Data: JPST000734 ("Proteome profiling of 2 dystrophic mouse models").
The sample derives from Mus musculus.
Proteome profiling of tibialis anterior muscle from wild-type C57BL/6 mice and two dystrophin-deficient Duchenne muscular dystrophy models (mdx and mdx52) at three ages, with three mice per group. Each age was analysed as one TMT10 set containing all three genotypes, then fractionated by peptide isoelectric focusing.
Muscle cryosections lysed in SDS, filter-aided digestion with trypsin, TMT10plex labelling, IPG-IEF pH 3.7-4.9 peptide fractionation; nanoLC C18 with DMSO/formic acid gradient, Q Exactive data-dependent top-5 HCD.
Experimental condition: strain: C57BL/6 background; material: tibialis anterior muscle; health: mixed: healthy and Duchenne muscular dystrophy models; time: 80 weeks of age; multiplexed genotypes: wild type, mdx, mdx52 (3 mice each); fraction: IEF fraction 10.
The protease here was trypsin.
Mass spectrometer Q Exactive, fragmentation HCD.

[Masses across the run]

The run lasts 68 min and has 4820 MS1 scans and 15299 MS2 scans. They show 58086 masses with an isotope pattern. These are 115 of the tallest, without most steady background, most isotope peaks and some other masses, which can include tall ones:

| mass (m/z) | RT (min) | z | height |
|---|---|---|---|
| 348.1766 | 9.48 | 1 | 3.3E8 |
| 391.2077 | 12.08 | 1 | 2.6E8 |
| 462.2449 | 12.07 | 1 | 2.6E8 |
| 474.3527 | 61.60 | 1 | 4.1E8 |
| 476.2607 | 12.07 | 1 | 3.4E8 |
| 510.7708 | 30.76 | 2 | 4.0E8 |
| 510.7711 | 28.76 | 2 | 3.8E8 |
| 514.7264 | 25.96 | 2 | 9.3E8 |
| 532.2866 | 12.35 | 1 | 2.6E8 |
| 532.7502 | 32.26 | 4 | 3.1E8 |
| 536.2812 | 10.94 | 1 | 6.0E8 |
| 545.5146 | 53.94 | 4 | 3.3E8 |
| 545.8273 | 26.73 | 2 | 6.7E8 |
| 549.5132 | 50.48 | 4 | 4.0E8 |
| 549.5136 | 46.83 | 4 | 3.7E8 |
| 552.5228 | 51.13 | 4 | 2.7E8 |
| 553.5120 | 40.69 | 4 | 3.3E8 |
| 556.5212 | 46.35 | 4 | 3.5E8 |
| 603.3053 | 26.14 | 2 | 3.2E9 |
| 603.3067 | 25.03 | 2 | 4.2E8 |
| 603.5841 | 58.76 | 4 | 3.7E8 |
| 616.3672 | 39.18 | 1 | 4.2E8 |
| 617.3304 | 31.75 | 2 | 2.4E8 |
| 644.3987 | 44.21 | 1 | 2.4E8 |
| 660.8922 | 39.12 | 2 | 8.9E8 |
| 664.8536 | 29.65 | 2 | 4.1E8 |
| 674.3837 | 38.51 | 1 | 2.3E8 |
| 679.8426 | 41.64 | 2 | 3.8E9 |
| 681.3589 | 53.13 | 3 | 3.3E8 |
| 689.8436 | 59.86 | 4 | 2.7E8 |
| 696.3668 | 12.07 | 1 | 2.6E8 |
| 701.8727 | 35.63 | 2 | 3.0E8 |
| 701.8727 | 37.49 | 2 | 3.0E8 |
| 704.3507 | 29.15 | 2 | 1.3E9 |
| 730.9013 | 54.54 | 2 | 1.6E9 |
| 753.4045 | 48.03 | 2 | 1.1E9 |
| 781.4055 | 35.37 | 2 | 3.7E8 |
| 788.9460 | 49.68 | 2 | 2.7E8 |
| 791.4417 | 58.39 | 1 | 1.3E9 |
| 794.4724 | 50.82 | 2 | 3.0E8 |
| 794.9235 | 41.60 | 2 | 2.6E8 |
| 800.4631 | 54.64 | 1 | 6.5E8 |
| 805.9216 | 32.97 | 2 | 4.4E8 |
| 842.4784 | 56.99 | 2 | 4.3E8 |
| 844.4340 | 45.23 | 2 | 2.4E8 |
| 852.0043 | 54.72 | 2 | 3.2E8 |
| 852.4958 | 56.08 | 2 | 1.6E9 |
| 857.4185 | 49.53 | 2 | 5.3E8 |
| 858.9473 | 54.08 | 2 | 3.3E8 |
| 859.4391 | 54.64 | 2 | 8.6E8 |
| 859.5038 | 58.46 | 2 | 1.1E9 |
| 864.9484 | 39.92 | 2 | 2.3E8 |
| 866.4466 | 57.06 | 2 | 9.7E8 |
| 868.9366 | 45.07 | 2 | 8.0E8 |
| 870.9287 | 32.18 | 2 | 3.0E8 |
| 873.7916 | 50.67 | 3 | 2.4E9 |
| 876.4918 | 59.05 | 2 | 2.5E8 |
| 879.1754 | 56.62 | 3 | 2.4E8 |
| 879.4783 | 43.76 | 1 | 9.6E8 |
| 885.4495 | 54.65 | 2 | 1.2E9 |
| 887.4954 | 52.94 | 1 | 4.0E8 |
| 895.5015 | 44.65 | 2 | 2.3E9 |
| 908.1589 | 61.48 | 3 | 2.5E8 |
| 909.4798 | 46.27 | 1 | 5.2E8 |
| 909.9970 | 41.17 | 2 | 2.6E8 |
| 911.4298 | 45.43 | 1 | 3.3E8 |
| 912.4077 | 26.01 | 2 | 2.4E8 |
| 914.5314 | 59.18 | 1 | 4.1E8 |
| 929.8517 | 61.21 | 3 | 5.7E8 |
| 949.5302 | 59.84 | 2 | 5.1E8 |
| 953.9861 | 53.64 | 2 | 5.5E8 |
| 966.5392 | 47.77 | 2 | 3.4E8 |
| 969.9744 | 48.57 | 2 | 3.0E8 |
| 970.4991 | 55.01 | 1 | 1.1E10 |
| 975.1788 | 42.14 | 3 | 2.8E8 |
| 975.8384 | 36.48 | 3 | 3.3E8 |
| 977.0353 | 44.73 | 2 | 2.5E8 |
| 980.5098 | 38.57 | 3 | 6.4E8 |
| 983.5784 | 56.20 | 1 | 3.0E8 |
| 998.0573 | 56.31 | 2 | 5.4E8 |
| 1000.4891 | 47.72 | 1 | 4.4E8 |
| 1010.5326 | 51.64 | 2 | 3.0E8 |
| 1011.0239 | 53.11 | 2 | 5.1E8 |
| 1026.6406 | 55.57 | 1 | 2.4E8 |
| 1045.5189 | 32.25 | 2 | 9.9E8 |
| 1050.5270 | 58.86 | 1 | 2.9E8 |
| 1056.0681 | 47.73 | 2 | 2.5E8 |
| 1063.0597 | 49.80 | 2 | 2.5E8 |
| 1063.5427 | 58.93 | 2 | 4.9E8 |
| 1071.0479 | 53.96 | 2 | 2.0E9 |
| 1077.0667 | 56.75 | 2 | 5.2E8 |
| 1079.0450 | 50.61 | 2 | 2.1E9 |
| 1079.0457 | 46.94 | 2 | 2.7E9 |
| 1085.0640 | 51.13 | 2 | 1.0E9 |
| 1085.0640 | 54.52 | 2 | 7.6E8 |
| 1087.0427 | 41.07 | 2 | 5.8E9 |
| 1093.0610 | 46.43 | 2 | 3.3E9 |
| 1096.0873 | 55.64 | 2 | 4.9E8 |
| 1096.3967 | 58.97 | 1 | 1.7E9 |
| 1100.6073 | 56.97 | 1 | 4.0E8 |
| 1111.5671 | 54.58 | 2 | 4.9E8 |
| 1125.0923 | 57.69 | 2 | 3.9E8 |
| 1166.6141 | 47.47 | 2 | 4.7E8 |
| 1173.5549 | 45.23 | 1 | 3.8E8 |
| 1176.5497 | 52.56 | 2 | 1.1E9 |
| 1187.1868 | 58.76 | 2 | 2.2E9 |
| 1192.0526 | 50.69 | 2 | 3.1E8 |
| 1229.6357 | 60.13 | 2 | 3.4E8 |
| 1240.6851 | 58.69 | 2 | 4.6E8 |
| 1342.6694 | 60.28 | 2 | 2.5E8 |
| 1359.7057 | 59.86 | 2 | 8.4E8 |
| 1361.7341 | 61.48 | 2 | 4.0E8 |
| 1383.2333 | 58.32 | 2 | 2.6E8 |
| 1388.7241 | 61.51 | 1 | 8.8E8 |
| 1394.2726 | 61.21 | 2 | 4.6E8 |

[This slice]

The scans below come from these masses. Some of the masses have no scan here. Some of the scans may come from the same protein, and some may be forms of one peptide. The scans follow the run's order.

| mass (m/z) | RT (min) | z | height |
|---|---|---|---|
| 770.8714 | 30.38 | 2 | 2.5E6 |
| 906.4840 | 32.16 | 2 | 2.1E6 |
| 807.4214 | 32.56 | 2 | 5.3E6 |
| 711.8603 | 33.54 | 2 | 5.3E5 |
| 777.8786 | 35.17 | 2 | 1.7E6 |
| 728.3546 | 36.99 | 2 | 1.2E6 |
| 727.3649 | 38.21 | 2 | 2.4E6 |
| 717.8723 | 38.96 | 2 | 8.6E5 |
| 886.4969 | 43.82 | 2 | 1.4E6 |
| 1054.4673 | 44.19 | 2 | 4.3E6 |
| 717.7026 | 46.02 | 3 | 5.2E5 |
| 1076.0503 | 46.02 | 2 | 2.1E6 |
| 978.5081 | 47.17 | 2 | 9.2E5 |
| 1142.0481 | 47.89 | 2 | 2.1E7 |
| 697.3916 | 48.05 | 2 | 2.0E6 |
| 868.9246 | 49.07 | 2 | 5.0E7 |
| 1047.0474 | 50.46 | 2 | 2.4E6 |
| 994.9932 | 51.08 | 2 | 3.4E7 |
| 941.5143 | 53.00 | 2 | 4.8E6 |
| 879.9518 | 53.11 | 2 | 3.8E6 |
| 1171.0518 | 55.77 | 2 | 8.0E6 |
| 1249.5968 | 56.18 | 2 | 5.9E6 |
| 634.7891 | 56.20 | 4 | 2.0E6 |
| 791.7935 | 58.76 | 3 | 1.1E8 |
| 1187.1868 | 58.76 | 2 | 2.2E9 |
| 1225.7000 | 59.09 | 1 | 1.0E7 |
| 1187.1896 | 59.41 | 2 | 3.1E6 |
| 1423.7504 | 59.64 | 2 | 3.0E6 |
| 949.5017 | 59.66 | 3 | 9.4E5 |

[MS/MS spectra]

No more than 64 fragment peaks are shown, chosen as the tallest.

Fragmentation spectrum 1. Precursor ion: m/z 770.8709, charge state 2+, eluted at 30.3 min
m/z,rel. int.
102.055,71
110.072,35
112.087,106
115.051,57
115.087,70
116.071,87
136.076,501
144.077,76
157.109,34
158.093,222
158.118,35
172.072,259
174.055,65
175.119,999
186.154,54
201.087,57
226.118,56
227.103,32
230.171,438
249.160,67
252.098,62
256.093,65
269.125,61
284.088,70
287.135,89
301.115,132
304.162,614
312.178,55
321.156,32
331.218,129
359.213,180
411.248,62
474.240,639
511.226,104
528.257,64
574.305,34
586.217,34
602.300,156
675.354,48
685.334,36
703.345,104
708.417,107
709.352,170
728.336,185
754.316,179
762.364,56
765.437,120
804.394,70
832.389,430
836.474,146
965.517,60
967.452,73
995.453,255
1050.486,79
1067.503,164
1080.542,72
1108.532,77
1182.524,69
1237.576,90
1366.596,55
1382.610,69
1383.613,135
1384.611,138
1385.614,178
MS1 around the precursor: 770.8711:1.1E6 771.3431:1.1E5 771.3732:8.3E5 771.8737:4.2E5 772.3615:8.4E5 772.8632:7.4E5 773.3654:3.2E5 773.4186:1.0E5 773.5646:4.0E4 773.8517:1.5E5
Matched peaks:
y1	175.119
y2	304.162
y5	709.352
y8	1067.503
y9	1182.524
b1	359.213
b2	474.240
b3	602.300
b4	703.345
b5	832.389
b6	995.453
b7	1108.532
b8	1237.576
y1-H2O	157.109
y1-NH3	158.093
y2-NH3	287.135
b4-H2O	685.334
a1	331.218
a3	574.305
a4	675.354
a5	804.394
a6	967.452
a7	1080.542
precursor-NH3++	762.364
immonium E	102.055
immonium R-NH3	112.087
immonium Y	136.076
tag ion	230.171
Leading candidate: [+229.1629]-EDQTEYLEER
Reliability: 0.99
Alternative assignments: n/a
From: Heat shock protein HSP 90-beta (Hsp90ab1, P11499) (or a close relative)

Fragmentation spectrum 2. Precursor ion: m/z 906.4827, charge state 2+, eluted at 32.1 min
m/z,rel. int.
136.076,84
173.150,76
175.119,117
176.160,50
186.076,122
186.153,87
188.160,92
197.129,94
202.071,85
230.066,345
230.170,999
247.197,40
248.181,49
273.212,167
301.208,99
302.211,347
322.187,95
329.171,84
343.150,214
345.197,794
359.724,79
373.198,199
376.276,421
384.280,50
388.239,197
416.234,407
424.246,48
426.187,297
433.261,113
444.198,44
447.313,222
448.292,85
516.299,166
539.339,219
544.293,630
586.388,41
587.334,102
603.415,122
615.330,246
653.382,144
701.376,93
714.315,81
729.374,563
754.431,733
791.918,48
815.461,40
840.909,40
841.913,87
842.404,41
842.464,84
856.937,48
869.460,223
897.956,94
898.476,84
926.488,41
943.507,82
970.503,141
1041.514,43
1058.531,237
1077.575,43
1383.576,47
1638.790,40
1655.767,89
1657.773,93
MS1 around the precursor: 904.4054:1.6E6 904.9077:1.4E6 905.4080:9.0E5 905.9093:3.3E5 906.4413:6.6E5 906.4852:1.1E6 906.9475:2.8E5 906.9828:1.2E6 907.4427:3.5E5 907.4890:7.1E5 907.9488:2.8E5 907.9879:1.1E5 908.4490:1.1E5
Matched peaks:
y1	376.276
y2	539.339
y3	653.382
y4	754.431
y5	869.460
y6	970.503
b1	345.197
b2	416.234
b3	544.293
b4	615.330
b5	729.374
b6	842.464
b7	943.507
b8	1058.531
b7-NH3	926.488
b8-NH3	1041.514
a2	388.239
a3	516.299
a4	587.334
a5	701.376
immonium Y	136.076
tag ion	230.170
Leading candidate: [+229.1629]-DAQANITN[+0.9840]TNYK[+229.1629]
Reliability: 0.99
Alternative assignments: n/a
From: Nebulin (Neb, A0A571BF58)

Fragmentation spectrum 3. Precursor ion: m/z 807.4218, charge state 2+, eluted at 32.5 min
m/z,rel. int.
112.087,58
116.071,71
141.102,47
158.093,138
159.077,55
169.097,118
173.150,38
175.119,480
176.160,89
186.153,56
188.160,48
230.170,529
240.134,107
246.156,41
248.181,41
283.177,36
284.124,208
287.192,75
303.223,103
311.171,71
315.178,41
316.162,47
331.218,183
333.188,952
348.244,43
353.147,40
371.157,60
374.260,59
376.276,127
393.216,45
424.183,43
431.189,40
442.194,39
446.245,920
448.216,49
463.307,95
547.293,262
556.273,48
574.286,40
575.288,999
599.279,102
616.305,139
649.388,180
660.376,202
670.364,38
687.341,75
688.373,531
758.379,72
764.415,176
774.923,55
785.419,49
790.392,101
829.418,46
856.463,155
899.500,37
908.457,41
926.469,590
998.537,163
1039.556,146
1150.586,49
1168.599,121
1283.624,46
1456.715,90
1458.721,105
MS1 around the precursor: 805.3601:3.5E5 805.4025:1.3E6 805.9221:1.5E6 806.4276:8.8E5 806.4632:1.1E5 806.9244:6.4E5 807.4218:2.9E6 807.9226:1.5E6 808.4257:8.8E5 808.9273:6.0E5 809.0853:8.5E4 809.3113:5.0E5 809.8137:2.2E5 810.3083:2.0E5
Matched peaks:
y1	175.119
y2	246.156
y3	333.188
y4	448.216
y6	616.305
y7	687.341
y8	758.379
y9	829.418
y10	926.469
y11	1039.556
y12	1168.599
y13	1283.624
b1	331.218
b2	446.245
b3	575.288
b4	688.373
b5	785.419
b6	856.463
b8	998.537
y1-NH3	158.093
y3-H2O	315.178
y3-NH3	316.162
y4-NH3	431.189
y6-NH3	599.279
y10-H2O	908.457
y12-H2O	1150.586
b4-H2O	670.364
a1	303.223
a3	547.293
a4	660.376
internal PA-CO	141.102
internal SA	159.077
internal PA	169.097
internal PAA	240.134
internal PAD	284.124
internal PAAA	311.171
internal PADS	371.157
internal PADSA	442.194
immonium R-NH3	112.087
tag ion	230.170
Leading candidate: [+229.1629]-TDELPAAAPADSAR
Reliability: 0.99
Alternative assignments: n/a
From: Clustered mitochondria protein homolog (Cluh, A0A0R4J140)

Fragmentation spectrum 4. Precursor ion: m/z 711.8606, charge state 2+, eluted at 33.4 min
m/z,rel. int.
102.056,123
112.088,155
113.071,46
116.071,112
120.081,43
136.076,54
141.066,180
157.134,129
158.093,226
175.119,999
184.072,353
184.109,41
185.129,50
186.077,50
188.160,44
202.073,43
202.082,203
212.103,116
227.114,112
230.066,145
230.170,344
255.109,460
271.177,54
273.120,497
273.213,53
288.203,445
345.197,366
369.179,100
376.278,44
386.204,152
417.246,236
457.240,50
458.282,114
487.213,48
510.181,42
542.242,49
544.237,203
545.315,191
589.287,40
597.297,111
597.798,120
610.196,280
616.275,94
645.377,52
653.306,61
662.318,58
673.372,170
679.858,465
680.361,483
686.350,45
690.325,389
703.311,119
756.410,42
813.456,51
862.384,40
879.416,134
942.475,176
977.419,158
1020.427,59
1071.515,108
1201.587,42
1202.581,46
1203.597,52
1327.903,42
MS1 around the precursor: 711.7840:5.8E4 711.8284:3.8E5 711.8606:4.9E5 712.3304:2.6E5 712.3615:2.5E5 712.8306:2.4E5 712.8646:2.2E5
Matched peaks:
y1	175.119
y2	288.203
y3	417.246
b1	345.197
b2	458.282
b3	545.315
b4	673.372
y1-NH3	158.093
y2-NH3	271.177
y6-CH4SO	686.350
b5-CH4SO	756.410
b7-CH4SO	942.475
b8-CH4SO	1071.515
a4	645.377
precursor-CH4SO++	679.858
immonium E	102.056
immonium R-NH3	112.088
tag ion	230.170
precursor-CH4SO++ M+1	680.361
Leading candidate: [+229.1629]-DLSQM[+15.9949]ADELR
Reliability: 0.99
Alternative assignments: n/a
From: N-terminal amino-acid N(alpha)-acetyltransferase NatA (Naa12, Q9CQX6)

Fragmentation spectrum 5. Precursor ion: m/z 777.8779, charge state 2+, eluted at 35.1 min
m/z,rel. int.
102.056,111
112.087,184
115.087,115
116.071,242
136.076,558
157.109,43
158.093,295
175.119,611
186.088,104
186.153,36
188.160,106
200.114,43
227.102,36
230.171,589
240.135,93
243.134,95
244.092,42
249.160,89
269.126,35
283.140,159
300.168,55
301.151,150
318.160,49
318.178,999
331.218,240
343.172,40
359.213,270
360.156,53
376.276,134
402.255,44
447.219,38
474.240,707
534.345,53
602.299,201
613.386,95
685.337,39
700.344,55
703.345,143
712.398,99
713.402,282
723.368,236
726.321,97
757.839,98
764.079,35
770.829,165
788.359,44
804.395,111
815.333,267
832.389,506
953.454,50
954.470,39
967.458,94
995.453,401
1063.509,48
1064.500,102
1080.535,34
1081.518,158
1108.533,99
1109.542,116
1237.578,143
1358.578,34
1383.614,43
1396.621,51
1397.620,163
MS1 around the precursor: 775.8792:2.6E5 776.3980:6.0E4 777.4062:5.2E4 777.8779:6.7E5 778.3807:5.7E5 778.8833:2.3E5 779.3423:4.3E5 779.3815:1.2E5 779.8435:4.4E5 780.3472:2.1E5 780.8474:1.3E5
Relative to scan 1, this peptide measures about 14.01 Da heavier. Recurring here: scan 1's b2, b3, b4, b5, b6, b7, b8 and y1. Shifted by that mass: that scan's y2 to 318.178, y5 to 723.368, y8 to 1081.518.
Matched peaks:
y1	175.119
y2	318.178
y3	447.219
y5	723.368
y7	953.454
y8	1081.518
b1	359.213
b2	474.240
b3	602.299
b4	703.345
b5	832.389
b6	995.453
b7	1108.533
b8	1237.578
y1-H2O	157.109
y1-NH3	158.093
y2-H2O	300.168
y2-NH3	301.151
y8-H2O	1063.509
b4-H2O	685.337
a1	331.218
a5	804.395
a6	967.458
a7	1080.535
internal LE	243.134
internal DQ	244.092
immonium E	102.056
immonium R-NH3	112.087
immonium Y	136.076
tag ion	230.171
b7 M+1	1109.542
Leading candidate: [+229.1629]-EDQTEYLEE[+14.0157]R
Reliability: 0.90
Alternative assignments: n/a
From: Heat shock protein HSP 90-beta (Hsp90ab1, P11499) (or a close relative)

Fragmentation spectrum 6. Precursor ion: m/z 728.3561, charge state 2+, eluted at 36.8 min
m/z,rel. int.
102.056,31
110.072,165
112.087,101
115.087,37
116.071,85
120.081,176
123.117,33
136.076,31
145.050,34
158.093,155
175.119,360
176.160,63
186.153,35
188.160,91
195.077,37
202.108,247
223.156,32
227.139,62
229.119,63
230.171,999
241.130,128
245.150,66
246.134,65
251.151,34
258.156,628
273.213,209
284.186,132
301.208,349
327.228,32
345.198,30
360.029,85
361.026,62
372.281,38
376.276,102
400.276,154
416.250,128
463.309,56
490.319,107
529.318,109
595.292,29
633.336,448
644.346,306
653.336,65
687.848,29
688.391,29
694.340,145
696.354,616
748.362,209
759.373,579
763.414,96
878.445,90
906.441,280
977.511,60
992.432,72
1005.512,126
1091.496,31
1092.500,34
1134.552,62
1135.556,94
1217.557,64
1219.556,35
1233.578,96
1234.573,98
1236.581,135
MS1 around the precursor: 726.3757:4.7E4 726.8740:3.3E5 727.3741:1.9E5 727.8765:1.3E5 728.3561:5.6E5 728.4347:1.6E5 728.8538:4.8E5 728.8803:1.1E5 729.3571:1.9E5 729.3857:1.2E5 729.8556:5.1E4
Matched peaks:
y1	175.119
b1	301.208
b2	400.276
b3	529.318
b4	644.346
b5	759.373
b6	906.441
b7	1005.512
b8	1134.552
y1-NH3	158.093
y2-CH4SO	258.156
y5-CH4SO	633.336
y6-CH4SO	748.362
y8-CH4SO	992.432
y9-CH4SO	1091.496
a1	273.213
a2	372.281
a6	878.445
a7	977.511
precursor-CH4SO++	696.354
immonium E	102.056
immonium R-NH3	112.087
immonium F	120.081
tag ion	230.171
y9-CH4SO M+1	1092.500
Leading candidate: [+229.1629]-AVEDDFVEM[+15.9949]R
Reliability: 0.99
Alternative assignments: n/a
From: Mini-chromosome maintenance complex-binding protein (Mcmbp, Q8R3C0)

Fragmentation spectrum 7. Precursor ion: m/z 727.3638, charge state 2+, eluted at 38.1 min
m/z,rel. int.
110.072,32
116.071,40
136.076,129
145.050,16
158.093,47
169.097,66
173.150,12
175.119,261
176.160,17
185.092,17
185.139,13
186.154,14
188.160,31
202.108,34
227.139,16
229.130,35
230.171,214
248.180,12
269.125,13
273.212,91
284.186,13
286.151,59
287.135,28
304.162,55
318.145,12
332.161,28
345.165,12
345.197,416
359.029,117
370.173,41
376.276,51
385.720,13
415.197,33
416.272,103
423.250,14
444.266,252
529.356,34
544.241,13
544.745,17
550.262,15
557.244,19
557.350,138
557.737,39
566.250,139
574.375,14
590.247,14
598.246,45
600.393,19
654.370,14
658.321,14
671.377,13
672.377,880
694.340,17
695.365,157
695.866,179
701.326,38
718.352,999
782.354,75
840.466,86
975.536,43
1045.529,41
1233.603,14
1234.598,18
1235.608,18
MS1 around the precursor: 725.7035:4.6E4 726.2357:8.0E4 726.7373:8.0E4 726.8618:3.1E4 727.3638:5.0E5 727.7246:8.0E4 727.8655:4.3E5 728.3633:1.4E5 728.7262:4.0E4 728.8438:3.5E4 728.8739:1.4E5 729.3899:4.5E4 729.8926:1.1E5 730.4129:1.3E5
Matched peaks:
y1	175.119
y2	304.162
y6	782.354
b1	345.197
b2	444.266
b3	557.350
b4	672.377
b6	840.466
y1-NH3	158.093
y2-H2O	286.151
y2-NH3	287.135
y4-CH4SO	550.262
y9-CH4SO	1045.529
b4-H2O	654.370
a2	416.272
a3	529.356
precursor-CH4SO++	695.365
precursor-H2O++	718.352
internal PA	169.097
internal PAY	332.161
immonium Y	136.076
tag ion	230.171
precursor-CH4SO++ M+1	695.866
Leading candidate: [+229.1629]-DVLDPAYM[+15.9949]ER
Reliability: 0.99
Alternative assignments: n/a
From: Nondiscriminating glutamyl-tRNA synthetase EARS2, mitochondrial (Ears2, Q9CXJ1)

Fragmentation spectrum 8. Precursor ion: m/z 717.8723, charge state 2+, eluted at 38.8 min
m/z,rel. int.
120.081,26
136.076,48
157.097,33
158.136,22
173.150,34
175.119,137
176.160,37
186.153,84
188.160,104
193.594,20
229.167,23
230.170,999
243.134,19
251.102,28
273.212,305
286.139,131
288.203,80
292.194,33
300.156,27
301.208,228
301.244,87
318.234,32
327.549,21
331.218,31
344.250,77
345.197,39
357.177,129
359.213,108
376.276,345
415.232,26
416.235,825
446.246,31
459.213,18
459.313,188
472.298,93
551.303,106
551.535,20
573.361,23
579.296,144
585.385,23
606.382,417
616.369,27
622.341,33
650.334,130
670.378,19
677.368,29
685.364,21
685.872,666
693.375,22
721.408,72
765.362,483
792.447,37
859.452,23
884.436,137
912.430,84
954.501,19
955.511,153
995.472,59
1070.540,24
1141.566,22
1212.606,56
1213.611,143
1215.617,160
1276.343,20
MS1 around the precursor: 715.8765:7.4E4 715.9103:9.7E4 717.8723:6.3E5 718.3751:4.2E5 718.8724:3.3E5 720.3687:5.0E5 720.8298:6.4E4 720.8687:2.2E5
Matched peaks:
y1	376.276
y3	670.378
b1	301.208
b2	416.235
b3	579.296
b4	650.334
b5	765.362
b6	912.430
y2-CH4SO	459.313
y3-CH4SO	606.382
y4-CH4SO	721.408
y5-CH4SO	792.447
y6-CH4SO	955.511
y7-CH4SO	1070.540
b7-CH4SO	995.472
a1	273.212
a3	551.303
a4	622.341
a6	884.436
precursor-CH4SO++	685.872
immonium F	120.081
immonium Y	136.076
tag ion	230.170
Leading candidate: [+229.1629]-ADYADFM[+15.9949]K[+229.1629]
Reliability: 0.99
Alternative assignments: n/a
From: Nebulin (Neb, A0A571BF58)

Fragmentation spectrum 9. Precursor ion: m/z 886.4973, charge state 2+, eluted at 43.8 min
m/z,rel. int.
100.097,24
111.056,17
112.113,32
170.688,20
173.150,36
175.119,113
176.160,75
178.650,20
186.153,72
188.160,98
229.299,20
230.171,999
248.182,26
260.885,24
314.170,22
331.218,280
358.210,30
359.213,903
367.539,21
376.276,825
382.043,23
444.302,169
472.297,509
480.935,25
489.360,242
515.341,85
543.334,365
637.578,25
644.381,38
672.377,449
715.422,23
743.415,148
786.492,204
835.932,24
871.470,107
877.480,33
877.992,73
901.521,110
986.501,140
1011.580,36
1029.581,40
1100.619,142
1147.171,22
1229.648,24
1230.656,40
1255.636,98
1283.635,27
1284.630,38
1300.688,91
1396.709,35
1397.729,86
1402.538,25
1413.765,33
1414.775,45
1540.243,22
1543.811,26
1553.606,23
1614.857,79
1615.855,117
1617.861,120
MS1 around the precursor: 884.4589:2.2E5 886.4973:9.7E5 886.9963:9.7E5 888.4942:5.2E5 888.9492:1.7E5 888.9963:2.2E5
Matched peaks:
y1	376.276
y2	489.360
y5	786.492
y6	901.521
y7	1029.581
y8	1100.619
y9	1229.648
y10	1300.688
b1	359.213
b2	472.297
b3	543.334
b4	672.377
b5	743.415
b6	871.470
b7	986.501
b10	1283.635
b11	1396.709
a1	331.218
a2	444.302
a3	515.341
a4	644.381
a5	715.422
a10	1255.636
internal LAE	314.170
tag ion	230.171
b10 M+1	1284.630
Leading candidate: [+229.1629]-ELAEAQDD[-18.0106]SILK[+229.1629]
Reliability: 0.65
Alternative assignments: [+229.1629]-ELAEAQDDS[-18.0106]ILK[+229.1629], probability 0.25
The peaks do not settle the modification site.
From: ATP synthase F(0) complex subunit e, mitochondrial (Atp5me, Q06185)

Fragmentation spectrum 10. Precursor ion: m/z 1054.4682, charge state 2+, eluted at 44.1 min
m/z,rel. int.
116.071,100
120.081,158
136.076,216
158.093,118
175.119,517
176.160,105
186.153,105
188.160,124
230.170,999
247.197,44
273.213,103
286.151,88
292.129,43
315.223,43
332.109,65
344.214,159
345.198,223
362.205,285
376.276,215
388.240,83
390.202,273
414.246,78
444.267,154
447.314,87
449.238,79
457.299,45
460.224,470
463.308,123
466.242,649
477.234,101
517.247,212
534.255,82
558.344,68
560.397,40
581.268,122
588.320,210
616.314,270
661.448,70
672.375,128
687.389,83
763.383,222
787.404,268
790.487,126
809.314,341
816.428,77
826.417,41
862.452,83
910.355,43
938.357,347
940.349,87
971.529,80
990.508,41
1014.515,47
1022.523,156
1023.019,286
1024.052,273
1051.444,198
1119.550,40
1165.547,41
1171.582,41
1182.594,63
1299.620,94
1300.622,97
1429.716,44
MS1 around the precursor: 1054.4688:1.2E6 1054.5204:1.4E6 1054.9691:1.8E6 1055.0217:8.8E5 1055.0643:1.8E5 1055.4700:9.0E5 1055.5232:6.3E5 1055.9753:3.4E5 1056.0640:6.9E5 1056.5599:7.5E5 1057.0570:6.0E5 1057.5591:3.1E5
Matched peaks:
y1	175.119
y3	466.242
y4	581.268
y10	1299.620
b1	390.202
b2	477.234
b3	534.255
b5	809.314
b6	938.357
b7	1051.444
y1-NH3	158.093
y2-NH3	286.151
a1	362.205
a2	449.238
internal SED	332.109
immonium F	120.081
immonium Y	136.076
tag ion	230.170
y10 M+1	1300.622
Leading candidate: [+229.1629]-C[+57.0215]SGC[+57.0215]DEIIFSEDYQR
Reliability: 0.99
Alternative assignments: n/a
From: LIM and cysteine-rich domains protein 1 (Lmcd1, Q8VEE1)

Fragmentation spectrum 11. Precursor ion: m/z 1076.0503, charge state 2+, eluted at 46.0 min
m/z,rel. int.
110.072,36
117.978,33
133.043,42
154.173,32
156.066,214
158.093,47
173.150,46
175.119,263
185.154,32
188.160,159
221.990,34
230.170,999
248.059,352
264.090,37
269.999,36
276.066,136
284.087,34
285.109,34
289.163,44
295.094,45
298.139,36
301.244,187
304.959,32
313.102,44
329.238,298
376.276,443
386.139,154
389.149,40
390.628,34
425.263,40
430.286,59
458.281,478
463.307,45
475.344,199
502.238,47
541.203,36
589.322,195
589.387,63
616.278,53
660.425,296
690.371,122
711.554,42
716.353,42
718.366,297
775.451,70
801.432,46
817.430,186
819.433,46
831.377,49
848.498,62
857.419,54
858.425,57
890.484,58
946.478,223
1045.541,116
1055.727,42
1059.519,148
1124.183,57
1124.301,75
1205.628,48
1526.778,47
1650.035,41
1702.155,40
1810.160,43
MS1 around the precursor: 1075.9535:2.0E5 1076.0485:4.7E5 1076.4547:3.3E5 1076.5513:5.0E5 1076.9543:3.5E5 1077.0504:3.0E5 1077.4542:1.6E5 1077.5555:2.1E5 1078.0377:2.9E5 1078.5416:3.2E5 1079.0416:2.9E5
Matched peaks:
y1	376.276
y2	475.344
y3	589.387
y4	660.425
y5	775.451
y6	890.484
y9	1205.628
b1	329.238
b2	458.281
b3	589.322
b4	718.366
b5	817.430
b6	946.478
b7	1045.541
a1	301.244
a2	430.286
a4	690.371
tag ion	230.170
Leading candidate: [+229.1629]-VEMEVEVSEDDANVK[+229.1629]
Reliability: 0.99
Alternative assignments: n/a
From: Myosin-binding protein C, slow-type (Mybpc1, Q6P6L5)

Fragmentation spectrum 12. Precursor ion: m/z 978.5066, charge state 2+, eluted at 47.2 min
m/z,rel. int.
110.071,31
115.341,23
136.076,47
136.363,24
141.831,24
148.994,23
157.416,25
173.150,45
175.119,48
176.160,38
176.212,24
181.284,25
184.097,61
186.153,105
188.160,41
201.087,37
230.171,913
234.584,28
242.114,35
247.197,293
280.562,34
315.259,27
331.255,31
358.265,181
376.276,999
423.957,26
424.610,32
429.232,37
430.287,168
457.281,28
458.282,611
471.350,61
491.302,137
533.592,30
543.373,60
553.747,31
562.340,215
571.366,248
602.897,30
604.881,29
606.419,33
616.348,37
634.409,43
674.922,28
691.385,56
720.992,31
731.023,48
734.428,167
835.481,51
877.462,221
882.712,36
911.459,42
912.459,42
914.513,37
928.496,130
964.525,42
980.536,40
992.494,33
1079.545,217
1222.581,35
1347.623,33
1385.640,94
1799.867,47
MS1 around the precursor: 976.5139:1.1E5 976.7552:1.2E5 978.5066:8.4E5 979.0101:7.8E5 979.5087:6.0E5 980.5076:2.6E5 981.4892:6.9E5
Matched peaks:
y1	376.276
y2	491.302
y3	562.340
y4	691.385
y5	877.462
y6	992.494
y8	1222.581
y9	1385.640
b1	458.282
b2	571.366
b3	734.428
b4	835.481
b5	964.525
b6	1079.545
y1-H2O	358.265
a1	430.287
a2	543.373
internal EA	201.087
immonium Y	136.076
tag ion	230.171
Leading candidate: [+229.1629]-K[+100.0160]LYTEDWEADK[+229.1629]
Reliability: 0.90
Alternative assignments: n/a
From: Nebulin (Neb, A0A571BF58)

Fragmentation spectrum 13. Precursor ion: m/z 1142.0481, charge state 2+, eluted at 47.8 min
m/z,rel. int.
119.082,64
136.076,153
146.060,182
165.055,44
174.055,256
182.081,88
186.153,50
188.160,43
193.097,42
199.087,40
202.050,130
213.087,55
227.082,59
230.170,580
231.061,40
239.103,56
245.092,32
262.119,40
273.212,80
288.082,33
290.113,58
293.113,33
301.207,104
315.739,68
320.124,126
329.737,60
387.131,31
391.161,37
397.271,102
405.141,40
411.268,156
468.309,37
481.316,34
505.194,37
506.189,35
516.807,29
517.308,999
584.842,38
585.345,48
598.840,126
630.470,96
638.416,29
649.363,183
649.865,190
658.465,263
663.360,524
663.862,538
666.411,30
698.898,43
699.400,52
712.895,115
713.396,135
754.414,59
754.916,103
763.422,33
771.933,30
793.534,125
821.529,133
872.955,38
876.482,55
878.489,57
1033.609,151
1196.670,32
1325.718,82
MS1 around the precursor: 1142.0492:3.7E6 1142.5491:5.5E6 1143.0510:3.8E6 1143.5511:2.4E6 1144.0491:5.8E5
Matched peaks:
y1	182.081
y2	239.103
b1	301.207
b2	658.465
b3	821.529
b5	1033.609
b6	1196.670
b7	1325.718
b7++	663.360
b8++	712.895
b9++	763.422
b9-H2O++	754.414
a1	273.212
a2	630.470
a3	793.534
internal DDG	288.082
internal TW[+31.9898]A	391.161
internal W[+31.9898]AD	405.141
internal PDYE	505.194
internal TW[+31.9898]AD	506.189
immonium Y	136.076
tag ion	230.170
b7++ M+1	663.862
b8++ M+1	713.396
b9-H2O++ M+1	754.916
Leading candidate: [+229.1629]-AK[+229.1629]YPDYEVTW[+31.9898]ADDGY
Reliability: 0.85
Alternative assignments: n/a
From: 14 kDa phosphohistidine phosphatase (Phpt1, Q9DAK9)

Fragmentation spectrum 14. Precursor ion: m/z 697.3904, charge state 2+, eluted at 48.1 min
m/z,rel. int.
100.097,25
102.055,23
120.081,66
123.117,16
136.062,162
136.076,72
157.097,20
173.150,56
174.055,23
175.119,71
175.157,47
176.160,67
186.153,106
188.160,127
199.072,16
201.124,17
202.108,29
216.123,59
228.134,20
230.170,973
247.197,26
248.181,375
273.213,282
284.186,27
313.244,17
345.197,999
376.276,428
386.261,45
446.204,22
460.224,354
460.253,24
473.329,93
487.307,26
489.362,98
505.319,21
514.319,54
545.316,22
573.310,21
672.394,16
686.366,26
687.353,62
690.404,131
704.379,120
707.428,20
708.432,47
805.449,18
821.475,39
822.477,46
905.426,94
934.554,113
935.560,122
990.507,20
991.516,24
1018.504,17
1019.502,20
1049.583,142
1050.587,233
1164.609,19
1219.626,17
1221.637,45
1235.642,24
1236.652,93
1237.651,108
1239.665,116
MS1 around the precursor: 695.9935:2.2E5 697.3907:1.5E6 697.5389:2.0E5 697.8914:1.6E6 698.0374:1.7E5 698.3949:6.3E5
Matched peaks:
y1	376.276
y2	489.362
y3	707.428
y4	821.475
y5	934.554
y6	1049.583
b1	345.197
b2	460.224
b3	573.310
b4	687.353
b5	905.426
b6	1018.504
y3-NH3	690.404
a3	545.316
a6	990.507
internal LNW[+31.9898]	446.204
tag ion	230.170
y5 M+1	935.560
a6 M+1	991.516
b6 M+1	1019.502
Leading candidate: [+229.1629]-DDLNW[+31.9898]LK[+229.1629]
Reliability: 0.90
Alternative assignments: n/a
From: Nebulin (Neb, A0A571BF58)

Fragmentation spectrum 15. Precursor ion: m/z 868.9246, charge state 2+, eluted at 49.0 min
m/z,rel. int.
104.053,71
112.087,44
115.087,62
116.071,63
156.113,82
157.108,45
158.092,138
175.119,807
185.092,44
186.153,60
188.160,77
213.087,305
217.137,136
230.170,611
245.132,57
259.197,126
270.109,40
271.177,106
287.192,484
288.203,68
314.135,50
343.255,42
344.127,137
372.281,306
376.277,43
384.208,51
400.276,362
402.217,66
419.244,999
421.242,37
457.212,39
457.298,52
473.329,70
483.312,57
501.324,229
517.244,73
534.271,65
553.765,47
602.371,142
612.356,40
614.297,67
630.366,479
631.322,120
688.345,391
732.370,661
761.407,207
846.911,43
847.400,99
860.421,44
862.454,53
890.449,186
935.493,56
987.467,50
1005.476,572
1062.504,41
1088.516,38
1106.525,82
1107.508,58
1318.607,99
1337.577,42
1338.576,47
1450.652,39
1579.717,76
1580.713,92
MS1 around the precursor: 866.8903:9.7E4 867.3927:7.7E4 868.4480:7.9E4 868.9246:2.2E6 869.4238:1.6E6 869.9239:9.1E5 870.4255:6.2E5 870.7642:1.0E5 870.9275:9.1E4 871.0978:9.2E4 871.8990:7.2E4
Matched peaks:
y1	175.119
y2	288.203
y3	419.244
y4	534.271
y5	631.322
y6	732.370
y7	847.400
y11	1337.577
y12	1450.652
b1	287.192
b2	400.276
b3	501.324
b4	630.366
b5	761.407
b6	890.449
b7	1005.476
b8	1106.525
b10	1318.607
y1-H2O	157.108
y1-NH3	158.092
y2-NH3	271.177
y3-NH3	402.217
y4-NH3	517.244
y5-NH3	614.297
b3-H2O	483.312
b4-H2O	612.356
b7-H2O	987.467
b8-H2O	1088.516
a1	259.197
a2	372.281
a3	473.329
a4	602.371
a6	862.454
internal PD-CO	185.092
internal PD	213.087
internal ML-CO	217.137
internal ML	245.132
internal DTP	314.135
internal PDM	344.127
internal PDML	457.212
immonium M	104.053
immonium R-NH3	112.087
tag ion	230.170
y11 M+1	1338.576
Leading candidate: [+229.1629]-GLTEMEDTPDMLR
Reliability: 0.99
Alternative assignments: n/a
From: Nebulin (Neb, A0A571BF58)

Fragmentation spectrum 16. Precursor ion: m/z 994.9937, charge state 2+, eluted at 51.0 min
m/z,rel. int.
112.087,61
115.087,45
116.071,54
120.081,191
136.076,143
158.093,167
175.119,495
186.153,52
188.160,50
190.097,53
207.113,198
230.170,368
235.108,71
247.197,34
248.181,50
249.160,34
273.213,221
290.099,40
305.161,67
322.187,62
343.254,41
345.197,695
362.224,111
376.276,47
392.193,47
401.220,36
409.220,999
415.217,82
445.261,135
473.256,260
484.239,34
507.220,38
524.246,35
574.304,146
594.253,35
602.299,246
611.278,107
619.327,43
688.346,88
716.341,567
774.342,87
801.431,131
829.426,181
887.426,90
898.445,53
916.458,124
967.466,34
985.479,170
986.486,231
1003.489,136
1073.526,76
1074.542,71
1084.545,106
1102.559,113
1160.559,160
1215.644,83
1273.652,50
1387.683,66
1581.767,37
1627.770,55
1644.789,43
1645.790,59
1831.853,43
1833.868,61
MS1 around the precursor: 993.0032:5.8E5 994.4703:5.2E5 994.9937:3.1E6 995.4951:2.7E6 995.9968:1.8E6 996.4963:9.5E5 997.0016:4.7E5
Matched peaks:
y1	175.119
y2	322.187
y3	409.220
y4	524.246
y5	611.278
y6	774.342
y7	887.426
y8	986.486
y9	1073.526
y10	1160.559
y11	1273.652
y12	1387.683
y14	1644.789
b1	345.197
b2	473.256
b3	602.299
b4	716.341
b5	829.426
b6	916.458
b7	1003.489
b8	1102.559
b9	1215.644
y1-NH3	158.093
y2-NH3	305.161
y3-NH3	392.193
y4-NH3	507.220
y5-NH3	594.253
y14-NH3	1627.770
b6-H2O	898.445
b7-H2O	985.479
b8-H2O	1084.545
a2	445.261
a3	574.304
a4	688.346
a5	801.431
internal SF-CO	207.113
internal SF	235.108
internal SDS	290.099
immonium R-NH3	112.087
immonium F	120.081
immonium Y	136.076
tag ion	230.170
y14 M+1	1645.790
Leading candidate: [+229.1629]-N[+0.9840]QENISSVLYSDSFR
Reliability: 0.99
Alternative assignments: n/a
From: Nebulin (Neb, A0A571BF58)

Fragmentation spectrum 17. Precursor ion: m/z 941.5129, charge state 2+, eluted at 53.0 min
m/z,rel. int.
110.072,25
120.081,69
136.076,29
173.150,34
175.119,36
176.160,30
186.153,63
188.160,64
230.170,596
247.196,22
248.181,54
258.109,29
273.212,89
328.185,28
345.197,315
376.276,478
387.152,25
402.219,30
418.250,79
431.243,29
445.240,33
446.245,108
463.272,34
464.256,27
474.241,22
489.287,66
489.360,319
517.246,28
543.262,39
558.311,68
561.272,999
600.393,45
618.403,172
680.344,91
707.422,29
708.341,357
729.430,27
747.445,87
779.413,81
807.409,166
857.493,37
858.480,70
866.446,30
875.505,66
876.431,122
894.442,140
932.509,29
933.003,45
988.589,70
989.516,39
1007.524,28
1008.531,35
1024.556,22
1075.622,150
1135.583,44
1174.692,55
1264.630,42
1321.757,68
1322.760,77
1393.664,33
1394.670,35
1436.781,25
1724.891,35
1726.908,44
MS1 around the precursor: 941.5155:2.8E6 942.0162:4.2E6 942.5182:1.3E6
Matched peaks:
y1	376.276
y2	489.360
y3	618.403
y4	747.445
y5	875.505
y6	988.589
y7	1075.622
y8	1174.692
y9	1321.757
y10	1436.781
b1	345.197
b2	446.245
b3	561.272
b4	708.341
b5	807.409
b6	894.442
b7	1007.524
b8	1135.583
b9	1264.630
b10	1393.664
y3-H2O	600.393
y4-H2O	729.430
y5-H2O	857.493
y5-NH3	858.480
b3-H2O	543.262
b6-H2O	876.431
b7-H2O	989.516
a2	418.250
a4	680.344
a5	779.413
a6	866.446
precursor-H2O++	932.509
precursor-NH3++	933.003
internal QE	258.109
internal QEE	387.152
immonium F	120.081
tag ion	230.170
b7 M+1	1008.531
y9 M+1	1322.760
b10 M+1	1394.670
Leading candidate: [+229.1629]-DTDFVSLQEELK[+229.1629]
Reliability: 0.99
Alternative assignments: n/a
From: Sarcolemmal membrane-associated protein (Slmap, Q3URD3)

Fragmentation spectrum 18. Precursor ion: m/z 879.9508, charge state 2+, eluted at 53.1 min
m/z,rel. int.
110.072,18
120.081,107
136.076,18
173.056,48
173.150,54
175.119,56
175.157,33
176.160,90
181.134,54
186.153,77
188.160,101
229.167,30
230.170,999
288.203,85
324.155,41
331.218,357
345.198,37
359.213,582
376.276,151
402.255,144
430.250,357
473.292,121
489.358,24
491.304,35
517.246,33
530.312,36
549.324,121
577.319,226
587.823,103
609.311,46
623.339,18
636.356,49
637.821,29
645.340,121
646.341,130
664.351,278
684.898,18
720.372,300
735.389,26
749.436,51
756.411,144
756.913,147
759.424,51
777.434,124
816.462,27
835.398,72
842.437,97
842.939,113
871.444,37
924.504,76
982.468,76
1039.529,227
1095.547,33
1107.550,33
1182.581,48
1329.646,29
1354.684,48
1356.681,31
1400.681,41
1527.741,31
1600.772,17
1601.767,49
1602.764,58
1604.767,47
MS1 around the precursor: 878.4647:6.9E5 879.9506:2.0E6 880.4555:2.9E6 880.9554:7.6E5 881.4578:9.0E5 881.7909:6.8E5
Matched peaks:
y5	720.372
y6	835.398
y7	982.468
y8	1095.547
y9	1182.581
y10	1329.646
y11	1400.681
b1	359.213
b2	430.250
b3	577.319
b4	664.351
b5	777.434
b6	924.504
b7	1039.529
b9++	756.411
b11++	842.437
y2-H2O	173.056
b4-H2O	646.341
b5-H2O	759.424
a1	331.218
a2	402.255
a3	549.324
a4	636.356
a5	749.436
precursor-NH3++	871.444
internal DK[+229.1629]	473.292
internal K[+229.1629]DG	530.312
internal DK[+229.1629]DG	645.340
internal FDK[+229.1629]D	735.389
immonium F	120.081
tag ion	230.170
b9++ M+1	756.913
b11++ M+1	842.939
Leading candidate: [+229.1629]-EAFSLFDK[+229.1629]DGDG
Reliability: 0.99
Alternative assignments: n/a
From: Calmodulin-1 (Calm1, P0DP26) (or a close relative)

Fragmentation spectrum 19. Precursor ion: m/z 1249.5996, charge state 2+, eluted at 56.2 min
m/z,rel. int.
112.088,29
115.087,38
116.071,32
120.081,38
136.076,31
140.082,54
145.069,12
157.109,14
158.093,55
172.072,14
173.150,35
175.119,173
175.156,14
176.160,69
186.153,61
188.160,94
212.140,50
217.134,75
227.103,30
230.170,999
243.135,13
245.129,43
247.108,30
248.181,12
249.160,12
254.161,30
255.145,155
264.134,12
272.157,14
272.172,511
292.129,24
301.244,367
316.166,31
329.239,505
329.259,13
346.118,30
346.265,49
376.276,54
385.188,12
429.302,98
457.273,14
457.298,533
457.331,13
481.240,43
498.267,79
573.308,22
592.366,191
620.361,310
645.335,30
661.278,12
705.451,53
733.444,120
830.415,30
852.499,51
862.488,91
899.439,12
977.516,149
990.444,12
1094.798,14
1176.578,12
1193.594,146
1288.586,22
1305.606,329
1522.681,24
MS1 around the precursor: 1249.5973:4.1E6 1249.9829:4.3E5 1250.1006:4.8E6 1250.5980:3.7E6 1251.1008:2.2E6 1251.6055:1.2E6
Matched peaks:
y1	175.119
y2	272.172
y4	498.267
y5	645.335
y7	830.415
y8	990.444
y11	1305.606
b1	329.239
b2	457.298
b3	620.361
b4	733.444
b5	862.488
b6	977.516
b8	1193.594
y1-H2O	157.109
y1-NH3	158.093
y2-H2O	254.161
y2-NH3	255.145
y4-NH3	481.240
y11-NH3	1288.586
a1	301.244
a2	429.302
a3	592.366
a4	705.451
internal PF-CO	217.134
internal PE	227.103
internal LE	243.135
internal PF	245.129
internal QY-CO	264.134
internal QY	292.129
internal PFA	316.166
internal C[+57.0215]AN	346.118
internal PFAC[+57.0215]AN	661.278
immonium R-NH3	112.088
immonium F	120.081
immonium Y	136.076
tag ion	230.170
Leading candidate: [+229.1629]-VQYLEDTDPFAC[+57.0215]ANFPEPR
Reliability: 0.99
Alternative assignments: n/a
From: FH1/FH2 domain-containing protein 1 (Fhod1, Q6P9Q4)

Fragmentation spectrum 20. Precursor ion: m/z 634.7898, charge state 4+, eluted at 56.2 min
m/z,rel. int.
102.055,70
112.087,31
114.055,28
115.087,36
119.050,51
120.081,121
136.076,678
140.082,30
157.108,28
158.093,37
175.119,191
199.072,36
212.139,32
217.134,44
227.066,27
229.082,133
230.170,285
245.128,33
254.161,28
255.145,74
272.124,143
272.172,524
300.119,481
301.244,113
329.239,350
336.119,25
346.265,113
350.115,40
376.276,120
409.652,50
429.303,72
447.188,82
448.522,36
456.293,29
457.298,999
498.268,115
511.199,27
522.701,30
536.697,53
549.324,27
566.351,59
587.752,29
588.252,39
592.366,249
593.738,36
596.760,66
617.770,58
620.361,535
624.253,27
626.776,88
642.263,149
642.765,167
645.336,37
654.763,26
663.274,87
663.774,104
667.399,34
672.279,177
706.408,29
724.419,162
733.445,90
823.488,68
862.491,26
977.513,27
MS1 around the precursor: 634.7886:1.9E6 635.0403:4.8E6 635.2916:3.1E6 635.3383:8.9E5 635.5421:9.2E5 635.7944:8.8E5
Matched peaks: -
Leading candidate: unassigned

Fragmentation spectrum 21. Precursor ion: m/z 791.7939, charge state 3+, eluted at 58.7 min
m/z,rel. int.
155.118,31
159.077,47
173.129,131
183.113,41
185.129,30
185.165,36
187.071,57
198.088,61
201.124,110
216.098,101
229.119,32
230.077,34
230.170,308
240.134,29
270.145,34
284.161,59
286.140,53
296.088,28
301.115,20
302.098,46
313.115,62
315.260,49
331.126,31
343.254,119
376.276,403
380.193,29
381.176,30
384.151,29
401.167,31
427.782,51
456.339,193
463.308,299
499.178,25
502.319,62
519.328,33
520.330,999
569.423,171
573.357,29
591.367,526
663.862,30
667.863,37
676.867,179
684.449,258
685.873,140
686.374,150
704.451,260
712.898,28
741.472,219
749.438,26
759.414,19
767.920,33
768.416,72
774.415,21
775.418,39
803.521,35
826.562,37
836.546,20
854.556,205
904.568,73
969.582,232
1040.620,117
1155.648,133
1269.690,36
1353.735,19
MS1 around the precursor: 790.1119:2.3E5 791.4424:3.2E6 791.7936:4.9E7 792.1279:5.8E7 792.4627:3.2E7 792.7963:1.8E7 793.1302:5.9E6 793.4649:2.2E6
Matched peaks:
y1	376.276
y2	463.308
y3	520.330
y4	591.367
y5	704.451
y6	803.521
y7	904.568
y8++	502.319
b1	343.254
b2	456.339
b3	569.423
b4	684.449
b5	741.472
b6	854.556
b7	969.582
b8	1040.620
b9	1155.648
b10	1269.690
y4-H2O	573.357
b6-H2O	836.546
a1	315.260
a6	826.562
internal DA-CO	159.077
internal TV-CO	173.129
internal TV-H2O	183.113
internal IA	185.129
internal DA	187.071
internal NT-H2O	198.088
internal TV	201.124
internal NT	216.098
internal LD	229.119
internal DN	230.077
internal LDG	286.140
internal ADN	301.115
internal DAD	302.098
internal DNT-H2O	313.115
internal DNT	331.126
internal DGLD	401.167
tag ion	230.170
Leading candidate: [+229.1629]-IILDGLDADNTVTVIAGSK[+229.1629]
Reliability: 0.99
Alternative assignments: n/a
From: Myosin-binding protein C, slow-type (Mybpc1, Q6P6L5)

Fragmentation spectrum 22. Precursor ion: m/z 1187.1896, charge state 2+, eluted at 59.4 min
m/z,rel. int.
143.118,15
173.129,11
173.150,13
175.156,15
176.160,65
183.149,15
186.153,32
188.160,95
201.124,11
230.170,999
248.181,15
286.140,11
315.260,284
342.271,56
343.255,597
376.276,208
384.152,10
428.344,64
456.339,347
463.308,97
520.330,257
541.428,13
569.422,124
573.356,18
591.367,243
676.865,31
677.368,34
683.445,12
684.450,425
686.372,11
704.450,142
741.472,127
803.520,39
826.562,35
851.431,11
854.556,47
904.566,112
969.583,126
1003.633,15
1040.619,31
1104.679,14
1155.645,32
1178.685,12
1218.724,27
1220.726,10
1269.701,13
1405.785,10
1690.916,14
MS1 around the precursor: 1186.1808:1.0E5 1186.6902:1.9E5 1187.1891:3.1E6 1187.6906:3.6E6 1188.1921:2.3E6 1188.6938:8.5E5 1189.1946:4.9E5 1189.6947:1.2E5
Same neutral mass as scan 21, in a different charge state. The peaks in common include that scan's b9, y1, y2, y3, y4, y5, y6 and y7.
Matched peaks:
y1	376.276
y2	463.308
y3	520.330
y4	591.367
y5	704.450
y6	803.520
y7	904.566
y8	1003.633
y9	1104.679
y10	1218.724
b1	343.255
b2	456.339
b3	569.422
b4	684.450
b5	741.472
b6	854.556
b7	969.583
b8	1040.619
b9	1155.645
y4-H2O	573.356
a1	315.260
a2	428.344
a3	541.428
a6	826.562
internal TV-CO	173.129
internal TV	201.124
internal LDG	286.140
tag ion	230.170
Leading candidate: [+229.1629]-IILDGLDADNTVTVIAGSK[+229.1629]
Reliability: 0.99
Alternative assignments: n/a
From: Myosin-binding protein C, slow-type (Mybpc1, Q6P6L5)

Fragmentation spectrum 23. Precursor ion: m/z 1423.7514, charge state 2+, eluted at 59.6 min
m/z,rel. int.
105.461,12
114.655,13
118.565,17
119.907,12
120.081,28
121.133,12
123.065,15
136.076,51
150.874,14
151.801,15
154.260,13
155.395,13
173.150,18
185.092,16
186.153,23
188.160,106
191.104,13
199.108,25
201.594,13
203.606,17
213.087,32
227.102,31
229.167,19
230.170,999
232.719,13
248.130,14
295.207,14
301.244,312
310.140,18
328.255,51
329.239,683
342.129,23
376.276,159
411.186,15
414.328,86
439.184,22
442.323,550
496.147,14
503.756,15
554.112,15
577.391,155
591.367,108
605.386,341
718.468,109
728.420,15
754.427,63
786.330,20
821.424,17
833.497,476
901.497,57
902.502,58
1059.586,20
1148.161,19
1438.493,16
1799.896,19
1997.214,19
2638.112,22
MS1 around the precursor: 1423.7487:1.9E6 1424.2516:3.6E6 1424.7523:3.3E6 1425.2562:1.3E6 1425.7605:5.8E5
Matched peaks:
y1	376.276
y3	591.367
y4	754.427
y5	901.497
b1	329.239
b2	442.323
b3	605.386
b4	718.468
b5	833.497
b7	1059.586
a1	301.244
a2	414.328
a3	577.391
internal DP-CO	185.092
internal PE-CO	199.108
internal DP	213.087
internal PE	227.102
internal PPD	310.140
internal DPE	342.129
internal PPDE	439.184
immonium F	120.081
immonium Y	136.076
tag ion	230.170
y5 M+1	902.502
Leading candidate: [+229.1629]-VLYLDPEFPPDETSLFYSQK[+229.1629]
Reliability: 0.99
Alternative assignments: n/a
From: Calpain-3 (Capn3, Q64691)

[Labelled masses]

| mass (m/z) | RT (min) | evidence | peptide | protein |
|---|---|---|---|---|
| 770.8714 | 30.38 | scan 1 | [+229.1629]-EDQTEYLEER | Hsp90ab1 (or a close relative) |
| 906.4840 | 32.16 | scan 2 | [+229.1629]-DAQANITN[+0.9840]TNYK[+229.1629] | Neb |
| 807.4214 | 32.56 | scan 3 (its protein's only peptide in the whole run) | [+229.1629]-TDELPAAAPADSAR | Cluh (rests on one peptide) |
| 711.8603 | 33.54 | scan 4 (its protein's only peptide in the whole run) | [+229.1629]-DLSQM[+15.9949]ADELR | Naa12 (rests on one peptide) |
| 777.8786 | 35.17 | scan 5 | [+229.1629]-EDQTEYLEE[+14.0157]R | Hsp90ab1 (or a close relative) |
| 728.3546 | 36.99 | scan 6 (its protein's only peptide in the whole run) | [+229.1629]-AVEDDFVEM[+15.9949]R | Mcmbp (rests on one peptide) |
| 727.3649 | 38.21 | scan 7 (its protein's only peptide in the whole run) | [+229.1629]-DVLDPAYM[+15.9949]ER | Ears2 (rests on one peptide) |
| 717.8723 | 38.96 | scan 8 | [+229.1629]-ADYADFM[+15.9949]K[+229.1629] | Neb |
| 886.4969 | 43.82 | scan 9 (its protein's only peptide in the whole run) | [+229.1629]-ELAEAQDD[-18.0106]SILK[+229.1629] (site uncertain) | Atp5me (rests on one peptide) |
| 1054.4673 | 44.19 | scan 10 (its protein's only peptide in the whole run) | [+229.1629]-C[+57.0215]SGC[+57.0215]DEIIFSEDYQR | Lmcd1 (rests on one peptide) |
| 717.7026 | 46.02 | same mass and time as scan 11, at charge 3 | [+229.1629]-VEMEVEVSEDDANVK[+229.1629] | Mybpc1 |
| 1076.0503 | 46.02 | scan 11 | [+229.1629]-VEMEVEVSEDDANVK[+229.1629] | Mybpc1 |
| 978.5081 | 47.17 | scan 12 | [+229.1629]-K[+100.0160]LYTEDWEADK[+229.1629] | Neb |
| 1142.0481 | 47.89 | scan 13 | [+229.1629]-AK[+229.1629]YPDYEVTW[+31.9898]ADDGY | Phpt1 |
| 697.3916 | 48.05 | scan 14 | [+229.1629]-DDLNW[+31.9898]LK[+229.1629] | Neb |
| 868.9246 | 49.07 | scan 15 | [+229.1629]-GLTEMEDTPDMLR | Neb |
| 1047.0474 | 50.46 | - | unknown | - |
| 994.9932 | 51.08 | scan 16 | [+229.1629]-N[+0.9840]QENISSVLYSDSFR | Neb |
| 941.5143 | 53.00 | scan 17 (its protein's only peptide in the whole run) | [+229.1629]-DTDFVSLQEELK[+229.1629] | Slmap (rests on one peptide) |
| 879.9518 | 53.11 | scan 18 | [+229.1629]-EAFSLFDK[+229.1629]DGDG | Calm1 (or a close relative) |
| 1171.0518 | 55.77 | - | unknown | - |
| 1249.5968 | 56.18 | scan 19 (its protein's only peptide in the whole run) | [+229.1629]-VQYLEDTDPFAC[+57.0215]ANFPEPR | Fhod1 (rests on one peptide) |
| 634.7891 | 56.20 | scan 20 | unknown | - |
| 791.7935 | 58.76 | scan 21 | [+229.1629]-IILDGLDADNTVTVIAGSK[+229.1629] | Mybpc1 |
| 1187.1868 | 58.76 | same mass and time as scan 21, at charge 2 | [+229.1629]-IILDGLDADNTVTVIAGSK[+229.1629] | Mybpc1 |
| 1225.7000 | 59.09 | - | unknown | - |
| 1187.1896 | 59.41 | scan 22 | [+229.1629]-IILDGLDADNTVTVIAGSK[+229.1629] | Mybpc1 |
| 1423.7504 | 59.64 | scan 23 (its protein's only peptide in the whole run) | [+229.1629]-VLYLDPEFPPDETSLFYSQK[+229.1629] | Capn3 (rests on one peptide) |
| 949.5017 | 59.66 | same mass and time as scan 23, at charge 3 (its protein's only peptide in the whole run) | [+229.1629]-VLYLDPEFPPDETSLFYSQK[+229.1629] | Capn3 (rests on one peptide) |

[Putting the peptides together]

- Scans 2, 8, 12, 14, 15 and 16: 6 peptides of Nebulin (Neb, A0A571BF58). These scans cover residues 200-210, 1921-1928, 2122-2133, 5325-5331, 6745-6757 and 7245-7259 of its 7523 residues.
- Scans 11, 21 and 22: 2 peptides of Myosin-binding protein C, slow-type (Mybpc1, Q6P6L5). These scans cover residues 360-374 and 525-543 of its 1124 residues.